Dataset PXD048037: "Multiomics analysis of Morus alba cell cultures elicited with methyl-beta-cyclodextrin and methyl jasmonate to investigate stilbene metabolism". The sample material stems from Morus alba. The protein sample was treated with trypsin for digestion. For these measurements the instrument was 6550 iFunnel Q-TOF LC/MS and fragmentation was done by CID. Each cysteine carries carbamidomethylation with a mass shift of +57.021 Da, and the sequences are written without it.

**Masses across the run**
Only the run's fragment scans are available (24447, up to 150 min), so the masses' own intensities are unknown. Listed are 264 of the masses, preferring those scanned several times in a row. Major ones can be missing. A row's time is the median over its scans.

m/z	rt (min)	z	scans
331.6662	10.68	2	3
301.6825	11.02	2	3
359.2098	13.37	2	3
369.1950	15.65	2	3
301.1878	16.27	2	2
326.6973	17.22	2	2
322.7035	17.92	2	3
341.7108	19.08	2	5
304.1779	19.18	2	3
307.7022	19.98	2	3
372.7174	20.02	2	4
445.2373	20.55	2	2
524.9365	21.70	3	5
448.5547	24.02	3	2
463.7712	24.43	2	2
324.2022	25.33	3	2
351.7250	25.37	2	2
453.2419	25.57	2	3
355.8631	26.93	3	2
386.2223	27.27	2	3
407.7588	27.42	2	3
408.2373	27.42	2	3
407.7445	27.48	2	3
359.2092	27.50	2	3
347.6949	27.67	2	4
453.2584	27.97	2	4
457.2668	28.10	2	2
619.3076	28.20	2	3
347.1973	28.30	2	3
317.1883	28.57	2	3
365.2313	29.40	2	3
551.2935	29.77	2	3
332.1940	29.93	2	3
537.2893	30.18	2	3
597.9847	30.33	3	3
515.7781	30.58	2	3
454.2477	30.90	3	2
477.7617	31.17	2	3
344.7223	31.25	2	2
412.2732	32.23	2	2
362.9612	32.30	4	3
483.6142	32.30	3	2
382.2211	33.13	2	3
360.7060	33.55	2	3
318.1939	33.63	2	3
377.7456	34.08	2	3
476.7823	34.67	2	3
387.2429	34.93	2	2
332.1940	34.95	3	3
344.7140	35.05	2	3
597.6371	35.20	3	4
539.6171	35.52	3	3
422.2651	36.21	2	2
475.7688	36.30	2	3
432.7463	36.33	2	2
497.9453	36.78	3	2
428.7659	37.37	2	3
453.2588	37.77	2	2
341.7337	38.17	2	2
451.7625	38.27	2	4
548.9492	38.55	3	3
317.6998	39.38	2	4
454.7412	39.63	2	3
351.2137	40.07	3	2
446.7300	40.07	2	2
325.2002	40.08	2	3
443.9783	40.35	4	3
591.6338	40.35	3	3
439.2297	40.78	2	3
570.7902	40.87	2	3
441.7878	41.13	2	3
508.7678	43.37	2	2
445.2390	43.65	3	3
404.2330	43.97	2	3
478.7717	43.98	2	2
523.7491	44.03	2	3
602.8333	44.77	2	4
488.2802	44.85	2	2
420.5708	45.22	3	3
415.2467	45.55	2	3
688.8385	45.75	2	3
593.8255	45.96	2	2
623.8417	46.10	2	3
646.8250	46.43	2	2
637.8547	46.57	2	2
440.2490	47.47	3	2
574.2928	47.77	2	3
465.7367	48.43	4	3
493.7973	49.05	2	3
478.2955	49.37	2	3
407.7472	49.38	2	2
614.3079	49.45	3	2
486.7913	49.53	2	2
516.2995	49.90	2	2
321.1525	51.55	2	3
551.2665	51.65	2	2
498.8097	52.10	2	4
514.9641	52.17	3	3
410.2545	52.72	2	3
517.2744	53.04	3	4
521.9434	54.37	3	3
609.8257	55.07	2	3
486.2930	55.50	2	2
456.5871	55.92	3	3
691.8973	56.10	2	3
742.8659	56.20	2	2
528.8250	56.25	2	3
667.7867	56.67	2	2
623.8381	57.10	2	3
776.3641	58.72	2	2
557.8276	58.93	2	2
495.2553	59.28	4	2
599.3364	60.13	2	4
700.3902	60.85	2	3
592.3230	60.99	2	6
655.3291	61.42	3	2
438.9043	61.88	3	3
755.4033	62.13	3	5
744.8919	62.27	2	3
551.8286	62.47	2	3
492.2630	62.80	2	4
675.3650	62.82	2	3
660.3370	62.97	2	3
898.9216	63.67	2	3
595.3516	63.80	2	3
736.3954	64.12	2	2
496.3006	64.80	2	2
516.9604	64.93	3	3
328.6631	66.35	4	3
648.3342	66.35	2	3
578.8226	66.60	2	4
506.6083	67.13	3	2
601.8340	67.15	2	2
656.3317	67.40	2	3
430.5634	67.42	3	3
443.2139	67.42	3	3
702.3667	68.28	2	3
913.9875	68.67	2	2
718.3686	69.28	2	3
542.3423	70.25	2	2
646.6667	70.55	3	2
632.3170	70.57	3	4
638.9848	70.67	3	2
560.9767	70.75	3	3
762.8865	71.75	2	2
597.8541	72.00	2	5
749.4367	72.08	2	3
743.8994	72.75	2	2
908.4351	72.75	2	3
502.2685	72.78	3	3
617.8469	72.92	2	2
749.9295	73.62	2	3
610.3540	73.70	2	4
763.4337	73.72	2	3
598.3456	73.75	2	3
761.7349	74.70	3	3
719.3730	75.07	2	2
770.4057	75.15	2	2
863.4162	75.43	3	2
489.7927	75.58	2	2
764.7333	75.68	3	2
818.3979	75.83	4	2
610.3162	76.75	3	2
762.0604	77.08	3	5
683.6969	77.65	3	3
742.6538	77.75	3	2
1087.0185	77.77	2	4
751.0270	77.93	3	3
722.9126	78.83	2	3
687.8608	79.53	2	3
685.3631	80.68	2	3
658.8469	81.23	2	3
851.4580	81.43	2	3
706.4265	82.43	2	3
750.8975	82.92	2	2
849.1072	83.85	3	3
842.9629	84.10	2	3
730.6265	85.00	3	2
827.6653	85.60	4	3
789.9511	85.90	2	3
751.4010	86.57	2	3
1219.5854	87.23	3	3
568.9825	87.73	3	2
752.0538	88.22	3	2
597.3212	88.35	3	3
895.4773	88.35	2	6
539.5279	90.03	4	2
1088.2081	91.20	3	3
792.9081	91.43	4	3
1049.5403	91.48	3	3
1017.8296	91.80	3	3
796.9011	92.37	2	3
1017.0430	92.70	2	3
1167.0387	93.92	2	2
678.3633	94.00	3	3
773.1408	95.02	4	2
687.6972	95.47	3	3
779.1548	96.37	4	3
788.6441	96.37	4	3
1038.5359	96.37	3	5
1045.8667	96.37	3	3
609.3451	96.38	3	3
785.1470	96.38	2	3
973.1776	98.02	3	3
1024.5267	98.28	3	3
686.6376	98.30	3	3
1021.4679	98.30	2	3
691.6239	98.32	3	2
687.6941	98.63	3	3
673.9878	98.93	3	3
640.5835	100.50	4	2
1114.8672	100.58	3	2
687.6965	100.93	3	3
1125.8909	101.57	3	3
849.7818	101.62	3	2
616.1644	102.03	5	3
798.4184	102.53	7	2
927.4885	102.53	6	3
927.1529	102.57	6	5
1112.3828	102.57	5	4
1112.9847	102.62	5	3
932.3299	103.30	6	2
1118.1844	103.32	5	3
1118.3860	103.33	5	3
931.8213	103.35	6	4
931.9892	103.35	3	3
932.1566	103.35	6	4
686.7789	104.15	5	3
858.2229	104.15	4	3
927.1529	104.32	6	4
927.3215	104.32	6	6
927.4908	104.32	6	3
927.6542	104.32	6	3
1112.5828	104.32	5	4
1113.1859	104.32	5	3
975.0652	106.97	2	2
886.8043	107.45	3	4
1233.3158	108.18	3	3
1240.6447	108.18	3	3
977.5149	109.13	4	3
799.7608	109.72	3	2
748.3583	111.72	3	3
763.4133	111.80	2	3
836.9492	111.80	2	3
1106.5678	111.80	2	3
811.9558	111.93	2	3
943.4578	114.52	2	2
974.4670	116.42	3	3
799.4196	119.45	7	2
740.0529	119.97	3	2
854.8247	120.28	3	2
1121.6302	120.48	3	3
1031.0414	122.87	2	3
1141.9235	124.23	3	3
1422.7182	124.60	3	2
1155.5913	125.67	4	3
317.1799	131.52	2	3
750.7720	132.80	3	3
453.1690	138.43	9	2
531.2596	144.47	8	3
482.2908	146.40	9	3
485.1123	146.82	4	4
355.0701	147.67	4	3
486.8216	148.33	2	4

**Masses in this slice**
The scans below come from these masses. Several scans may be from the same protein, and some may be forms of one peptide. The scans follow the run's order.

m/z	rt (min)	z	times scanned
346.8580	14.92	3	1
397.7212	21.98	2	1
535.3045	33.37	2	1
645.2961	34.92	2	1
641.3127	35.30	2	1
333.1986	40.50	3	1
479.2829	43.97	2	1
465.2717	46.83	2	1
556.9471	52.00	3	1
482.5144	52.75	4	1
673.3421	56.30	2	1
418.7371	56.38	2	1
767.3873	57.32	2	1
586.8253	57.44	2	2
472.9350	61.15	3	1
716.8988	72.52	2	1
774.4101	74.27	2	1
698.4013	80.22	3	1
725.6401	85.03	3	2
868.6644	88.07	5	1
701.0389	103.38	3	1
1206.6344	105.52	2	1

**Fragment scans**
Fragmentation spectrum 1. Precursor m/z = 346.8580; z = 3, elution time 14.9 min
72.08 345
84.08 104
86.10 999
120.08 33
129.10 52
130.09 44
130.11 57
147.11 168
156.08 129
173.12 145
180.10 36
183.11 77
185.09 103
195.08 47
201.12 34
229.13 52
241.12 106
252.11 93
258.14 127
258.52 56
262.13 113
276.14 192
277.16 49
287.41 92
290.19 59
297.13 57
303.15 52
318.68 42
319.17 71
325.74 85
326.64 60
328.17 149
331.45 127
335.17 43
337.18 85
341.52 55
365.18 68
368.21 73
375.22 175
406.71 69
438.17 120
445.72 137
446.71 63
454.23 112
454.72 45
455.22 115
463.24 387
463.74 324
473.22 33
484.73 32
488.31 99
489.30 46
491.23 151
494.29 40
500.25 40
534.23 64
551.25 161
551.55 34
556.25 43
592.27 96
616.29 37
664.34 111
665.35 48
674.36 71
What it could be:
* LNHGELVEK (confidence 0.99)
Source protein: 4-hydroxy-3-methylbut-2-enyl diphosphate reductase (A0A0M4K5E2, Morus alba)
Fragment annotation:
72.08: Imm-V
84.08: Imm-K-NH3
86.10: Imm-L/I
130.09: y1-NH3
147.11: y1
252.11: int. NH
258.14: y2-H2O
375.22: y3
438.17: int. NHGE
454.23: y8-H2O++
454.72: y8-NH3++
463.24: y8++
488.31: y4
534.23: b5-NH3
551.25: b5
664.34: b6
674.36: y6

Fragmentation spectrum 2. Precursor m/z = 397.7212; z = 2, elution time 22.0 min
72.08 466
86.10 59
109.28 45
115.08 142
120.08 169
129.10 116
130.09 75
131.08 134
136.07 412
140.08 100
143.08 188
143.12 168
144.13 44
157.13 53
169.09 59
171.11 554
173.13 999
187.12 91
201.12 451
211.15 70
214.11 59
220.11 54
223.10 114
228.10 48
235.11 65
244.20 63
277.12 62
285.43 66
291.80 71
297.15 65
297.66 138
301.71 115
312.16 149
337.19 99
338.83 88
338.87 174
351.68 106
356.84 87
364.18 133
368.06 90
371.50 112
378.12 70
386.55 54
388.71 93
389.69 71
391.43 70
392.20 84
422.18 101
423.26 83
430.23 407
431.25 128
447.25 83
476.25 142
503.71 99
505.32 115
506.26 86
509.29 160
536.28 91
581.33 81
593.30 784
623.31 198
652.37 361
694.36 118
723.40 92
What it could be:
* AAASAYLK (confidence 0.90)
Source protein: Arginine biosynthesis bifunctional protein ArgJ, chloroplastic (L484_014761, W9QLY8, Morus notabilis)
Fragment annotation:
86.10: Imm-L/I
115.08: a2
129.10: y1-H2O
130.09: y1-NH3
136.07: Imm-Y
143.08: b2
423.26: y3
581.33: y5
652.37: y6
723.40: y7

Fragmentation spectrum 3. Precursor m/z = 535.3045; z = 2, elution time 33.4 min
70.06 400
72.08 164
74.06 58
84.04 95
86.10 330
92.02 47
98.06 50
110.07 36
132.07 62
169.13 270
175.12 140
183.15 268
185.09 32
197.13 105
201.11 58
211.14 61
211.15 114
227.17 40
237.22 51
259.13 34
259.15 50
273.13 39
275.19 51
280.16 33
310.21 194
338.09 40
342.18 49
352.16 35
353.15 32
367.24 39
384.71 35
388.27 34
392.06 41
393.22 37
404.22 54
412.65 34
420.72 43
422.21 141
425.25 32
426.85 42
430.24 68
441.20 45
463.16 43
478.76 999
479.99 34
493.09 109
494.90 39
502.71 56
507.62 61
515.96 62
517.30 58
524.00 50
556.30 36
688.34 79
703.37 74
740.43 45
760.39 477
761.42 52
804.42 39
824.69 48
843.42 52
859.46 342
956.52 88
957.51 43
What it could be:
* IPVGGELQTR (confidence 0.99)
Source protein: Polygalacturonase inhibitor (L484_028061, W9SWB8, Morus notabilis)
Fragment annotation:
70.06: Imm-P
72.08: Imm-V
74.06: Imm-T
84.04: Imm-E-H2O
86.10: Imm-L/I
169.13: int. PV-CO
175.12: y1
183.15: a2
197.13: int. PV
211.15: b2
310.21: b3
367.24: b4
404.22: y3
430.24: y8++
478.76: y9++
517.30: y4
703.37: y6
760.39: y7
859.46: y8
956.52: y9

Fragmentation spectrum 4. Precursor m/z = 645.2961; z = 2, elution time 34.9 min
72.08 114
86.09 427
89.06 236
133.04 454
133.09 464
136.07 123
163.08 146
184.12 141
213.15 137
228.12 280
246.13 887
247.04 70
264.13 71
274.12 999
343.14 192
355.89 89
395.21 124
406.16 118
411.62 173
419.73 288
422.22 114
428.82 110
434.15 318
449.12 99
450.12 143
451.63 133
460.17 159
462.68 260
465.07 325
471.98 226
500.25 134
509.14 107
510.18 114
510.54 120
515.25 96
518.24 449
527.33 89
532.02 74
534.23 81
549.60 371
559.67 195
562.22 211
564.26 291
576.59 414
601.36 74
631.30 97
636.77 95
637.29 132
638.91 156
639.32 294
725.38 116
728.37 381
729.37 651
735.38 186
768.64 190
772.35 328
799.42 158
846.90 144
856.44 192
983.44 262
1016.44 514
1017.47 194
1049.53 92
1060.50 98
What it could be:
* CLCGAPLPNCK (confidence 0.99)
Source protein: Polygalacturonase inhibitor (L484_028061, W9SWB8, Morus notabilis)
Fragment annotation:
86.09: Imm-L/I
133.04: a1
246.13: a2
274.12: b2
406.16: a3
434.15: b3
518.24: y4
562.22: b5
636.77: precursor-NH3++
728.37: y6
772.35: b7
799.42: y7
856.44: y8
983.44: b9

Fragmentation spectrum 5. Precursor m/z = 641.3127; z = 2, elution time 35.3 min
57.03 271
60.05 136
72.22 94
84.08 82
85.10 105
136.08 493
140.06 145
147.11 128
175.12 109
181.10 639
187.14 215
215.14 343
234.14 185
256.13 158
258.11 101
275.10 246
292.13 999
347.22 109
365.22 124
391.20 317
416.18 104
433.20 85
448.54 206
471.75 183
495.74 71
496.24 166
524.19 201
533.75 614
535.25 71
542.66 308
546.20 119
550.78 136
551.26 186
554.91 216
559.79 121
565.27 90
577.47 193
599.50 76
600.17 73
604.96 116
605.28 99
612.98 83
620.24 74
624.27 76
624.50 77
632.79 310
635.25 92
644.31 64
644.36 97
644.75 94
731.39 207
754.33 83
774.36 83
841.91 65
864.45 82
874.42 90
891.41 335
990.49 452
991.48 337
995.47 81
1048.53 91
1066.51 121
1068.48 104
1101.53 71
What it could be:
* YQVCSPEALSK (confidence 0.99)
Source protein: Proteasome subunit alpha type (L484_017207, W9R3I6, Morus notabilis)
Fragment annotation:
136.08: Imm-Y
147.11: y1
275.10: b2-NH3
292.13: b2
391.20: b3
551.26: y10-NH3++
620.24: b5-H2O
632.79: precursor-NH3++
644.36: y6
731.39: y7
891.41: y8
990.49: y9
1101.53: y10-NH3

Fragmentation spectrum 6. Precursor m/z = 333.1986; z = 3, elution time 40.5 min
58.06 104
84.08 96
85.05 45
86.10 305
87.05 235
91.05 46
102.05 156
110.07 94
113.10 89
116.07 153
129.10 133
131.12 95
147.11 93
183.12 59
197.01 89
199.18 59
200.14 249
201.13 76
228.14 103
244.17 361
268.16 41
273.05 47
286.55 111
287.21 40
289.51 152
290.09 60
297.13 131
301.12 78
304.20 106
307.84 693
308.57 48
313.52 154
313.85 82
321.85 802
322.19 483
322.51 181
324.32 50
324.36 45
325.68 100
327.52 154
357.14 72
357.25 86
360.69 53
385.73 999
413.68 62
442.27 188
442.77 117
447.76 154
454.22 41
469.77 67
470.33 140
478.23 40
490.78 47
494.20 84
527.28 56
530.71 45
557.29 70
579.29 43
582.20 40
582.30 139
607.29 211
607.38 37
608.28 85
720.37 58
What it could be:
* NLYHIIPK (confidence 0.99)
Source protein: NADP-dependent alkenal double bond reductase P1 (L484_011792, W9S3X7, Morus notabilis)
Fragment annotation:
84.08: Imm-K-NH3
86.10: Imm-L/I
87.05: a1
110.07: Imm-H
129.10: y1-H2O
147.11: y1
200.14: a2
228.14: b2
244.17: y2
304.20: y5++
327.52: precursor-NH3+++
357.25: y3
385.73: y6++
442.27: y7++
470.33: y4
607.38: y5

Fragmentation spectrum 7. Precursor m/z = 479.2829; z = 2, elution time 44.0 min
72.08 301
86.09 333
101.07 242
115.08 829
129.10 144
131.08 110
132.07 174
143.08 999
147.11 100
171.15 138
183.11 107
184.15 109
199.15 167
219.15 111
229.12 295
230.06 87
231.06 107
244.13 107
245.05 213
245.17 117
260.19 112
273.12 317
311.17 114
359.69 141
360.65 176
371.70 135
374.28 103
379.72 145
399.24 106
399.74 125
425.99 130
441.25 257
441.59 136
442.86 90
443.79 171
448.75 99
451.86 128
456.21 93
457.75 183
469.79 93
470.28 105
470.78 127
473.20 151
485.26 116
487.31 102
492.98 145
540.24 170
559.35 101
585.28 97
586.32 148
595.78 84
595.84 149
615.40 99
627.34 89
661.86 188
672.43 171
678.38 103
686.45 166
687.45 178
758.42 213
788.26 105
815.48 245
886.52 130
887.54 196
What it could be:
* AAEAELLIK (confidence 0.99)
Source protein: NAD(P)-binding domain-containing protein (L484_007159, W9S7D6, Morus notabilis)
Fragment annotation:
115.08: a2
143.08: b2
244.13: a3
260.19: y2
399.24: y7-H2O++
399.74: y7-NH3++
470.28: precursor-H2O++
585.28: b6
615.40: y5
686.45: y6
815.48: y7
886.52: y8

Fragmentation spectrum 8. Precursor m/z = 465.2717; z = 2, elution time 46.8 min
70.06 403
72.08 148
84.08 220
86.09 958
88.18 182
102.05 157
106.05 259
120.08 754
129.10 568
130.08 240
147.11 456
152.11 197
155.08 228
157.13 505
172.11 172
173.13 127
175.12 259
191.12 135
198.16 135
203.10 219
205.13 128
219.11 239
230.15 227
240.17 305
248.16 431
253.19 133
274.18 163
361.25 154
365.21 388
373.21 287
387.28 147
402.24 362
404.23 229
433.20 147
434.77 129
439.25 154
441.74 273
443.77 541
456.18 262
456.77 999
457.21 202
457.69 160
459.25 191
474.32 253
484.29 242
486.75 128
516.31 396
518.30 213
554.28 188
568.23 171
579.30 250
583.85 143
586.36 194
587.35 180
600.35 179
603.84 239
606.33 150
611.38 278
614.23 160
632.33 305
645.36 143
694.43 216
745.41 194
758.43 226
What it could be: unassigned

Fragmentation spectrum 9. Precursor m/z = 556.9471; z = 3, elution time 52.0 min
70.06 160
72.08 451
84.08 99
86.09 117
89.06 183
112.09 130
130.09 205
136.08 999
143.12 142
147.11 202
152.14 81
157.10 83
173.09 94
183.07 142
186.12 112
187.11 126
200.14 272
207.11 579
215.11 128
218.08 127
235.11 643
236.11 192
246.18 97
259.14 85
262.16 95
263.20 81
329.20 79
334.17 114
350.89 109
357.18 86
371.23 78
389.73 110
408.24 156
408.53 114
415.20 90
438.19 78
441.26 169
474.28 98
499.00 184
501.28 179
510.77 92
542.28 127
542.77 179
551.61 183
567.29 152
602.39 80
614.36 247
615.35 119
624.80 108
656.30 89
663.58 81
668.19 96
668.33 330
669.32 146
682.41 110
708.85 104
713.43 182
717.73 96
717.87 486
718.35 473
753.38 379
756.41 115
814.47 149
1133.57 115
What it could be:
* YAVSDGFDPDKDLVK (confidence 0.90)
Source protein: 4-hydroxy-3-methylbut-2-enyl diphosphate reductase (A0A0M4K5E2, Morus alba)
Fragment annotation:
70.06: Imm-P
72.08: Imm-V
86.09: Imm-L/I
130.09: y1-NH3
136.08: Imm-Y
147.11: y1
207.11: a2
235.11: b2
246.18: y2
567.29: y10++
602.39: y5
624.80: y11++
668.33: y12++
708.85: y13-H2O++
717.87: y13++
753.38: y14++
814.47: y7
1133.57: y10

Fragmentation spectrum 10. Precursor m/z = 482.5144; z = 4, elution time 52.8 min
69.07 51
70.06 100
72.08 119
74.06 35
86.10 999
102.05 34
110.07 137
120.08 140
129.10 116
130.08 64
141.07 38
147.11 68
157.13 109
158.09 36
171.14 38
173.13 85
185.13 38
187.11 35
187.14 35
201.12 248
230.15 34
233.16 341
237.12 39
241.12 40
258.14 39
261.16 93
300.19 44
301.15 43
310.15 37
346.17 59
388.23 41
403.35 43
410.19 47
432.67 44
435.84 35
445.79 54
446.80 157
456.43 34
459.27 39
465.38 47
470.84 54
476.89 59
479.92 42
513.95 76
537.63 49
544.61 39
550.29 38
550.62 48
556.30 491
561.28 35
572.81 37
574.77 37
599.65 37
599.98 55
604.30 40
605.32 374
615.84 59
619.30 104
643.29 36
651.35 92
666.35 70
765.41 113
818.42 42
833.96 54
What it could be:
* IFGATHAINALKEDAVEK (confidence 0.90)
Source protein: Succinate-semialdehyde dehydrogenase (Acetylating) (L484_013106, W9RCD5, Morus notabilis)
Fragment annotation:
72.08: Imm-V
74.06: y1++
86.10: Imm-L/I
102.05: Imm-E
110.07: Imm-H
120.08: Imm-F
129.10: y1-H2O
130.08: y1-NH3
147.11: y1
157.13: int. AI-CO
185.13: int. AI
233.16: a2
258.14: y2-H2O
261.16: b2
310.15: int. ATH
479.92: y13+++
550.29: y10-NH3++
556.30: y16+++
561.28: y5
605.32: y17+++
818.42: y7

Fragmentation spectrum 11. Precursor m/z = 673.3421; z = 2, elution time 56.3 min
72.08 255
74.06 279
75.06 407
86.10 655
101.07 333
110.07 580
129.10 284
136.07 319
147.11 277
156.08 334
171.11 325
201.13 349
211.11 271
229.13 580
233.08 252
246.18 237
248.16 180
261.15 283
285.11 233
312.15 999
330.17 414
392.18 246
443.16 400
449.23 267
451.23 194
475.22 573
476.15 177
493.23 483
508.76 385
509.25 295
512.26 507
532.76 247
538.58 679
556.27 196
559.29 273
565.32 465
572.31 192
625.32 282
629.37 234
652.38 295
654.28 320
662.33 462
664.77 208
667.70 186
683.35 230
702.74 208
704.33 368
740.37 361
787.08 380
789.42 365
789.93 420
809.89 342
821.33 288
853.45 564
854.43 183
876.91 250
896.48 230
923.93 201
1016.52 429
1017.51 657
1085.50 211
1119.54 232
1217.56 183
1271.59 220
What it could be:
* [+27.9949]-SLTYLDLNHNK (confidence 0.90)
Source protein: Polygalacturonase inhibitor (L484_028061, W9SWB8, Morus notabilis)
Fragment annotation:
74.06: Imm-T
86.10: Imm-L/I
110.07: Imm-H
129.10: y1-H2O
136.07: Imm-Y
201.13: a2
211.11: b2-H2O
261.15: y2
312.15: b3-H2O
330.17: b3
392.18: int. YLD
475.22: b4-H2O
493.23: b4
508.76: y8++
512.26: y4
559.29: y9++
740.37: y6
853.45: y7
1016.52: y8

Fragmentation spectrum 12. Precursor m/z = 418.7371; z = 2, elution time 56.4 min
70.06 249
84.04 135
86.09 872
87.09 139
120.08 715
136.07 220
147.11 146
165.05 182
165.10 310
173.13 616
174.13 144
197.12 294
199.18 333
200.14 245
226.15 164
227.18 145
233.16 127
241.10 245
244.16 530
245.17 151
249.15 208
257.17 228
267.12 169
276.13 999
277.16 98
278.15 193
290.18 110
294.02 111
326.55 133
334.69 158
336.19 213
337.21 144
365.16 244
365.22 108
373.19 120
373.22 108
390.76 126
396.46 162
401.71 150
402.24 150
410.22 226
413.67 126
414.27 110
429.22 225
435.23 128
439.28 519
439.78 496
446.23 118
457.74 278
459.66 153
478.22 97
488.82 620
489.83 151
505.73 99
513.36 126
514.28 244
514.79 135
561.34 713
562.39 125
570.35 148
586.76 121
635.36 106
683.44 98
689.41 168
What it could be:
* FQFGIPK (confidence 0.95)
Source protein: Cell wall hydroxyproline-rich glycoprotein (L484_024423, W9S7U2, Morus notabilis)
Fragment annotation:
70.06: Imm-P
84.04: Imm-Q-NH3
86.09: Imm-L/I
120.08: Imm-F
244.16: y2
276.13: b2
410.22: precursor-NH3++
414.27: y4
561.34: y5
689.41: y6

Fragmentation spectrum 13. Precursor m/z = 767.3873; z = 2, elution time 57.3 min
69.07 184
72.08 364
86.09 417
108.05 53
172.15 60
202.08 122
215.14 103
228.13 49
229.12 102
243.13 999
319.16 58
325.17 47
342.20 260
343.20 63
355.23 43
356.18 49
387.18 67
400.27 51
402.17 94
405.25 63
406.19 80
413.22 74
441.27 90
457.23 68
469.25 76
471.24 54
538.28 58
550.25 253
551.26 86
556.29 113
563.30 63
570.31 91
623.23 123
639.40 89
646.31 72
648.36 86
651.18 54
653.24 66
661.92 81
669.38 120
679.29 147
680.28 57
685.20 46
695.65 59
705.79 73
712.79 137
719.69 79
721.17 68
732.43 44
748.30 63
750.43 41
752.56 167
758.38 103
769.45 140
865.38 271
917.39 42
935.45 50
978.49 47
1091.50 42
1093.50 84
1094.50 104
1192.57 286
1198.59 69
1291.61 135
What it could be:
* IEVVDLVSEGSSGDK (confidence 0.99)
Source protein: pantetheine-phosphate adenylyltransferase (L484_014601, W9QYS2, Morus notabilis)
Fragment annotation:
72.08: Imm-V
86.09: Imm-L/I
215.14: a2
229.12: int. EV
243.13: b2
319.16: y3
342.20: b3
406.19: y4
441.27: b4
538.28: b5-H2O
550.25: y6
556.29: b5
669.38: b6
679.29: y7
748.30: y8-H2O
750.43: b7-H2O
758.38: precursor-H2O++
865.38: y9
978.49: y10
1093.50: y11
1192.57: y12
1291.61: y13

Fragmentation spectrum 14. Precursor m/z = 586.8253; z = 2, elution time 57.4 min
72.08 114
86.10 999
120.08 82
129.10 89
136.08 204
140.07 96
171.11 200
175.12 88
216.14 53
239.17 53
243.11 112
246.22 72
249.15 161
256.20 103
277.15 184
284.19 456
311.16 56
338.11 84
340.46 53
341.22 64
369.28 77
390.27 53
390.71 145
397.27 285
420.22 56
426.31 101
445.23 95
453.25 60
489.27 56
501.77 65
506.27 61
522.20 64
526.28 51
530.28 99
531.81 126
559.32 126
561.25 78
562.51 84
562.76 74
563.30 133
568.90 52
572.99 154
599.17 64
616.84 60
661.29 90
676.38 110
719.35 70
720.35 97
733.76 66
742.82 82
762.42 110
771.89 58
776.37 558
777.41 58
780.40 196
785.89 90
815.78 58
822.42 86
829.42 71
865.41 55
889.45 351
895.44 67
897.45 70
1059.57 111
What it could be:
* IGILGCAEIAR (confidence 0.99)
Source protein: Putative oxidoreductase (L484_016460, W9QXT2, Morus notabilis)
Fragment annotation:
86.10: Imm-L/I
171.11: b2
175.12: y1
256.20: a3
284.19: b3
341.22: int. GILG
369.28: a4
397.27: b4
445.23: y8++
501.77: y9++
530.28: y10++
559.32: y5
719.35: y6
776.37: y7
889.45: y8
1059.57: y10

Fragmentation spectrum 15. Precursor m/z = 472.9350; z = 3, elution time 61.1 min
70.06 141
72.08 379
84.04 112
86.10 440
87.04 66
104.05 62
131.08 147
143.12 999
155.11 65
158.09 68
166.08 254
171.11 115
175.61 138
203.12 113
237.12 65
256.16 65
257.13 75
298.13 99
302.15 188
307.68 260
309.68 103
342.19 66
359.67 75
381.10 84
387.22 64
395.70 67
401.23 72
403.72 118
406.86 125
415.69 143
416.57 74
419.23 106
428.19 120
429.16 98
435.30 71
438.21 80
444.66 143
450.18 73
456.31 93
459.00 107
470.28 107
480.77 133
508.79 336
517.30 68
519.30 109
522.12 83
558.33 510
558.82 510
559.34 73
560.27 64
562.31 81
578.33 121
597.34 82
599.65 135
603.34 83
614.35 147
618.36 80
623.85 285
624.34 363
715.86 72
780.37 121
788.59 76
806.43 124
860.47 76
What it could be:
* GLMVGVELVTDRK (confidence 0.90)
Source protein: alanine--glyoxylate transaminase (L484_020105, W9RBE3, Morus notabilis)
Fragment annotation:
72.08: Imm-V
86.10: Imm-L/I
104.05: Imm-M
143.12: a2
171.11: b2
256.16: int. VGV
302.15: b3
309.68: y5++
401.23: b4
508.79: y9++
558.33: y10++
558.82: y10++ isotope
618.36: y5
623.85: y11++
860.47: y7

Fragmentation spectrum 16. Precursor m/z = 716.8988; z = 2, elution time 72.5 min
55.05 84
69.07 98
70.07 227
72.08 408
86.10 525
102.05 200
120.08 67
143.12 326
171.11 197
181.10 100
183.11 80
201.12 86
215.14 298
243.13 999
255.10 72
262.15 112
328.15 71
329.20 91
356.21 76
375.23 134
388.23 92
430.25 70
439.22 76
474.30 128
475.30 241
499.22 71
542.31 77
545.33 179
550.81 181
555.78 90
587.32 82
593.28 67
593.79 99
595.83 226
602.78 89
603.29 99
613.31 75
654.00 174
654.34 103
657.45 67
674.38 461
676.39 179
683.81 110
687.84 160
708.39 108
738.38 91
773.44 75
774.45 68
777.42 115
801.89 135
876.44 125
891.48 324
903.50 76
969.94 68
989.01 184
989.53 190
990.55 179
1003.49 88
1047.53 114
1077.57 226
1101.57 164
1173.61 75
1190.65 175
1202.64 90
What it could be:
* LELSVNTIESSLK (confidence 0.99)
Source protein: C2 domain-containing protein (L484_009515, W9RCA0, Morus notabilis)
Fragment annotation:
72.08: Imm-V
86.10: Imm-L/I
215.14: a2
243.13: b2
356.21: b3
542.31: b5
587.32: y11-NH3++
595.83: y11++
676.39: y6
708.39: precursor-NH3++
777.42: y7
891.48: y8
990.55: y9
1077.57: y10
1173.61: b11
1190.65: y11

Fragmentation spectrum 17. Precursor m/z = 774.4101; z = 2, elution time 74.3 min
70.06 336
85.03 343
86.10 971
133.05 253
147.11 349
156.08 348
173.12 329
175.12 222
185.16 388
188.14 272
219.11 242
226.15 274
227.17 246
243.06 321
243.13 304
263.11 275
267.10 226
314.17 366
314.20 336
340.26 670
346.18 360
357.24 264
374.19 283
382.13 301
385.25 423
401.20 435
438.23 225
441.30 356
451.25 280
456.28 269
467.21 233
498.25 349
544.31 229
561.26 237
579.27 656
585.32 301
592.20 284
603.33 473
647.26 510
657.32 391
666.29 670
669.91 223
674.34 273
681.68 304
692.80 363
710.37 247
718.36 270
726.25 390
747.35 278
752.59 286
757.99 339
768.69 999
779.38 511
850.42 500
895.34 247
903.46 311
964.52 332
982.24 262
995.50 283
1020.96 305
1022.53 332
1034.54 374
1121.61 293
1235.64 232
What it could be:
* LSLAEALAISEESSK (confidence 0.98)
Source protein: Uncharacterized protein (L484_009465, W9RWQ1, Morus notabilis)
Fragment annotation:
86.10: Imm-L/I
147.11: y1
385.25: b4
561.26: y5-H2O
579.27: y5
585.32: b6
666.29: y6
779.38: y7
850.42: y8
1034.54: y10

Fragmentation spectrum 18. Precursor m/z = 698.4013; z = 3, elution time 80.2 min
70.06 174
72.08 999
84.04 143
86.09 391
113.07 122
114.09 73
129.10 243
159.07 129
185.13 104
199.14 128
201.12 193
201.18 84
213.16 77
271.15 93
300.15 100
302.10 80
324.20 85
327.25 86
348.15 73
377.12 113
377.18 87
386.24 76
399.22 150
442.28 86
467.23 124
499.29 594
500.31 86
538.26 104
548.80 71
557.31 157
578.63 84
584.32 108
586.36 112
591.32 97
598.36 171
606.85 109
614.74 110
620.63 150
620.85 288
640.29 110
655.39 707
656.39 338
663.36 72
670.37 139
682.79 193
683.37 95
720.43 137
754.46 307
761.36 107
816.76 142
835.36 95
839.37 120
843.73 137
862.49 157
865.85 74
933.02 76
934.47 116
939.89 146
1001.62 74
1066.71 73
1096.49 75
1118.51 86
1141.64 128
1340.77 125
What it could be: no peptide assigned

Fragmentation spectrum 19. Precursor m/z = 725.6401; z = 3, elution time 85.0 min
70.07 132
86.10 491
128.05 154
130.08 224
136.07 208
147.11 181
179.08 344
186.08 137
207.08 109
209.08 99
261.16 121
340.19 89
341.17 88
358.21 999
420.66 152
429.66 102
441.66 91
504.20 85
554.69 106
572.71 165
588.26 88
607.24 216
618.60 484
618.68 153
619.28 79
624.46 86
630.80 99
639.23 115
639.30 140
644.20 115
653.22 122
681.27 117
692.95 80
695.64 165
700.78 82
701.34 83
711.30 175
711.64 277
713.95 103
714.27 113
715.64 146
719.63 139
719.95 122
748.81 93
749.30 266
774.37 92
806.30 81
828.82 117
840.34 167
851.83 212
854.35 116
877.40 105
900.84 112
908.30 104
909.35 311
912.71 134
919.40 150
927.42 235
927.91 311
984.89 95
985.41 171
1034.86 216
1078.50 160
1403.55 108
What it could be: no reliable match

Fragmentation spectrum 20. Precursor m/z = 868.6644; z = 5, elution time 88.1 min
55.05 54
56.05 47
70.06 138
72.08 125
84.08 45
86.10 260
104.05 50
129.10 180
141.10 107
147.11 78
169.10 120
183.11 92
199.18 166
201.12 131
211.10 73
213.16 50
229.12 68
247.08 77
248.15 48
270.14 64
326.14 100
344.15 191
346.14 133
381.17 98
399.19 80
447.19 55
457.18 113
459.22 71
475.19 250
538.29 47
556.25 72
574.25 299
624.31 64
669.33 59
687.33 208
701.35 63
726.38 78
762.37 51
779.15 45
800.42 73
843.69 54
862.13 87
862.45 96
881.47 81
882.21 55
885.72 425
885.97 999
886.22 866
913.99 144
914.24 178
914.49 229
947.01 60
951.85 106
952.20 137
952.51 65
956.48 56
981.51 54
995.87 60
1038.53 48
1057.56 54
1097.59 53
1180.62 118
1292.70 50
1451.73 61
What it could be: no reliable match

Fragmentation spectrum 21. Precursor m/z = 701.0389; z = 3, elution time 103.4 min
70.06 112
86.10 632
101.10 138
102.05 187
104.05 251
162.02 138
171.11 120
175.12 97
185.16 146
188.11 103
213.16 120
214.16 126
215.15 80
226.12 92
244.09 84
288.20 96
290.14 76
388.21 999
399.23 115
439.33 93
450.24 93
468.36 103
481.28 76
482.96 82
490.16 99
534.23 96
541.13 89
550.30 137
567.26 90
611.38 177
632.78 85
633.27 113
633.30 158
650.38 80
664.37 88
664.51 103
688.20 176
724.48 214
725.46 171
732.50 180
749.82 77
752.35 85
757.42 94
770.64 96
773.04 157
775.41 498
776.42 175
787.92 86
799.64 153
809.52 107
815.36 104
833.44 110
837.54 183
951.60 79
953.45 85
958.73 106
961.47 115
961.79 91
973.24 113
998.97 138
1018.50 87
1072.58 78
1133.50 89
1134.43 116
What it could be:
* VLLGDILLMDGGEPQLFDR (confidence 0.99)
Source protein: Arginine biosynthesis bifunctional protein ArgJ, chloroplastic (L484_014761, W9QLY8, Morus notabilis)
Fragment annotation:
70.06: Imm-P
86.10: Imm-L/I
102.05: Imm-E
104.05: Imm-M
175.12: y1
185.16: a2
213.16: b2
244.09: int. GGE
388.21: y6++
550.30: y4
567.26: y10++
611.38: b6
632.78: y11++
775.41: y6
837.54: b8
961.47: y8
1018.50: y9
1133.50: y10

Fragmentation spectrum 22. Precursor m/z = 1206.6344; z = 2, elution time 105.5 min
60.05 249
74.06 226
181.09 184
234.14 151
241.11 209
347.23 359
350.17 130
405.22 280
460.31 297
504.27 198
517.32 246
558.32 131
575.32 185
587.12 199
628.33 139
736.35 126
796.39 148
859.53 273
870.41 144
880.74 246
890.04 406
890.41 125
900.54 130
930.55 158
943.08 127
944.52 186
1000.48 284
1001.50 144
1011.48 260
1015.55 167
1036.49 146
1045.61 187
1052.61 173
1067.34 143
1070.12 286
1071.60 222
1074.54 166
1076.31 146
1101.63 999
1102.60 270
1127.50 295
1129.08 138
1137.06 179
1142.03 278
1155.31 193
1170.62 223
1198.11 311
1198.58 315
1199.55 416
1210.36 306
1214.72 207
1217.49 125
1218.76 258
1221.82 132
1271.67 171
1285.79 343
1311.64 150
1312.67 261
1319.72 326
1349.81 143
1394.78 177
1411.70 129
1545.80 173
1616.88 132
What it could be:
* LYQVEYAMEAIGNAGTAIGILSK (confidence 0.90)
Source protein: Proteasome subunit alpha type (L484_017207, W9R3I6, Morus notabilis)
Fragment annotation:
60.05: Imm-S
347.23: y3
405.22: b3
460.31: y4
796.39: b6
859.53: y9
930.55: y10
1101.63: y12
1127.50: b9
1198.11: precursor-NH3++
1214.72: y13
1311.64: b11
1545.80: y16
1616.88: y17

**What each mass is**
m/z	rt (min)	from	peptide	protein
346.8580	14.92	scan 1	LNHGELVEK	4-hydroxy-3-methylbut-2-enyl diphosphate reductase (A0A0M4K5E2)
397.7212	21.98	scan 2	AAASAYLK	Arginine biosynthesis bifunctional protein ArgJ, chloroplastic (W9QLY8)
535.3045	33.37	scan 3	IPVGGELQTR	Polygalacturonase inhibitor (W9SWB8)
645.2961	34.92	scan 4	CLCGAPLPNCK	Polygalacturonase inhibitor (W9SWB8)
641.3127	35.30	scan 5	YQVCSPEALSK	Proteasome subunit alpha type (W9R3I6)
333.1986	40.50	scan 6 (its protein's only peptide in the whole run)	NLYHIIPK	NADP-dependent alkenal double bond reductase P1 (W9S3X7) (rests on one peptide)
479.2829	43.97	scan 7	AAEAELLIK	NAD(P)-binding domain-containing protein (W9S7D6)
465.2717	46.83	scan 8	unassigned	-
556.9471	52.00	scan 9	YAVSDGFDPDKDLVK	4-hydroxy-3-methylbut-2-enyl diphosphate reductase (A0A0M4K5E2)
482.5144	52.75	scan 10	IFGATHAINALKEDAVEK	Succinate-semialdehyde dehydrogenase (Acetylating) (W9RCD5)
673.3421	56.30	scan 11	[+27.9949]-SLTYLDLNHNK	Polygalacturonase inhibitor (W9SWB8)
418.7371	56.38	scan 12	FQFGIPK	Cell wall hydroxyproline-rich glycoprotein (W9S7U2)
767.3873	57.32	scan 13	IEVVDLVSEGSSGDK	pantetheine-phosphate adenylyltransferase (W9QYS2)
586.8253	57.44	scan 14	IGILGCAEIAR	Putative oxidoreductase (W9QXT2)
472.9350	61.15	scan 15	GLMVGVELVTDRK	alanine--glyoxylate transaminase (W9RBE3)
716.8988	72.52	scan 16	LELSVNTIESSLK	C2 domain-containing protein (W9RCA0)
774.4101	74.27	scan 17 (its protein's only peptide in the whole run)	LSLAEALAISEESSK	Uncharacterized protein (W9RWQ1) (rests on one peptide)
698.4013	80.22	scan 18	unassigned	-
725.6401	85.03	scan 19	unassigned	-
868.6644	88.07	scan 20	unassigned	-
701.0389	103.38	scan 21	VLLGDILLMDGGEPQLFDR	Arginine biosynthesis bifunctional protein ArgJ, chloroplastic (W9QLY8)
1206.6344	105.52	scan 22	LYQVEYAMEAIGNAGTAIGILSK	Proteasome subunit alpha type (W9R3I6)

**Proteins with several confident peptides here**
- Scans 1 and 9: 2 peptides of 4-hydroxy-3-methylbut-2-enyl diphosphate reductase (A0A0M4K5E2, Morus alba). These scans cover residues 286-300 and 410-418 of its 461 residues.
- Scans 2 and 21: 2 peptides of Arginine biosynthesis bifunctional protein ArgJ, chloroplastic (L484_014761, W9QLY8, Morus notabilis). These scans cover residues 314-340 of its 382 residues.
- Scans 3, 4 and 11: 3 peptides of Polygalacturonase inhibitor (L484_028061, W9SWB8, Morus notabilis). These scans cover residues 264-274, 302-311 and 322-332 of its 332 residues.
- Scans 5 and 22: 2 peptides of Proteasome subunit alpha type (L484_017207, W9R3I6, Morus notabilis). These scans cover residues 18-40 and 225-235 of its 250 residues.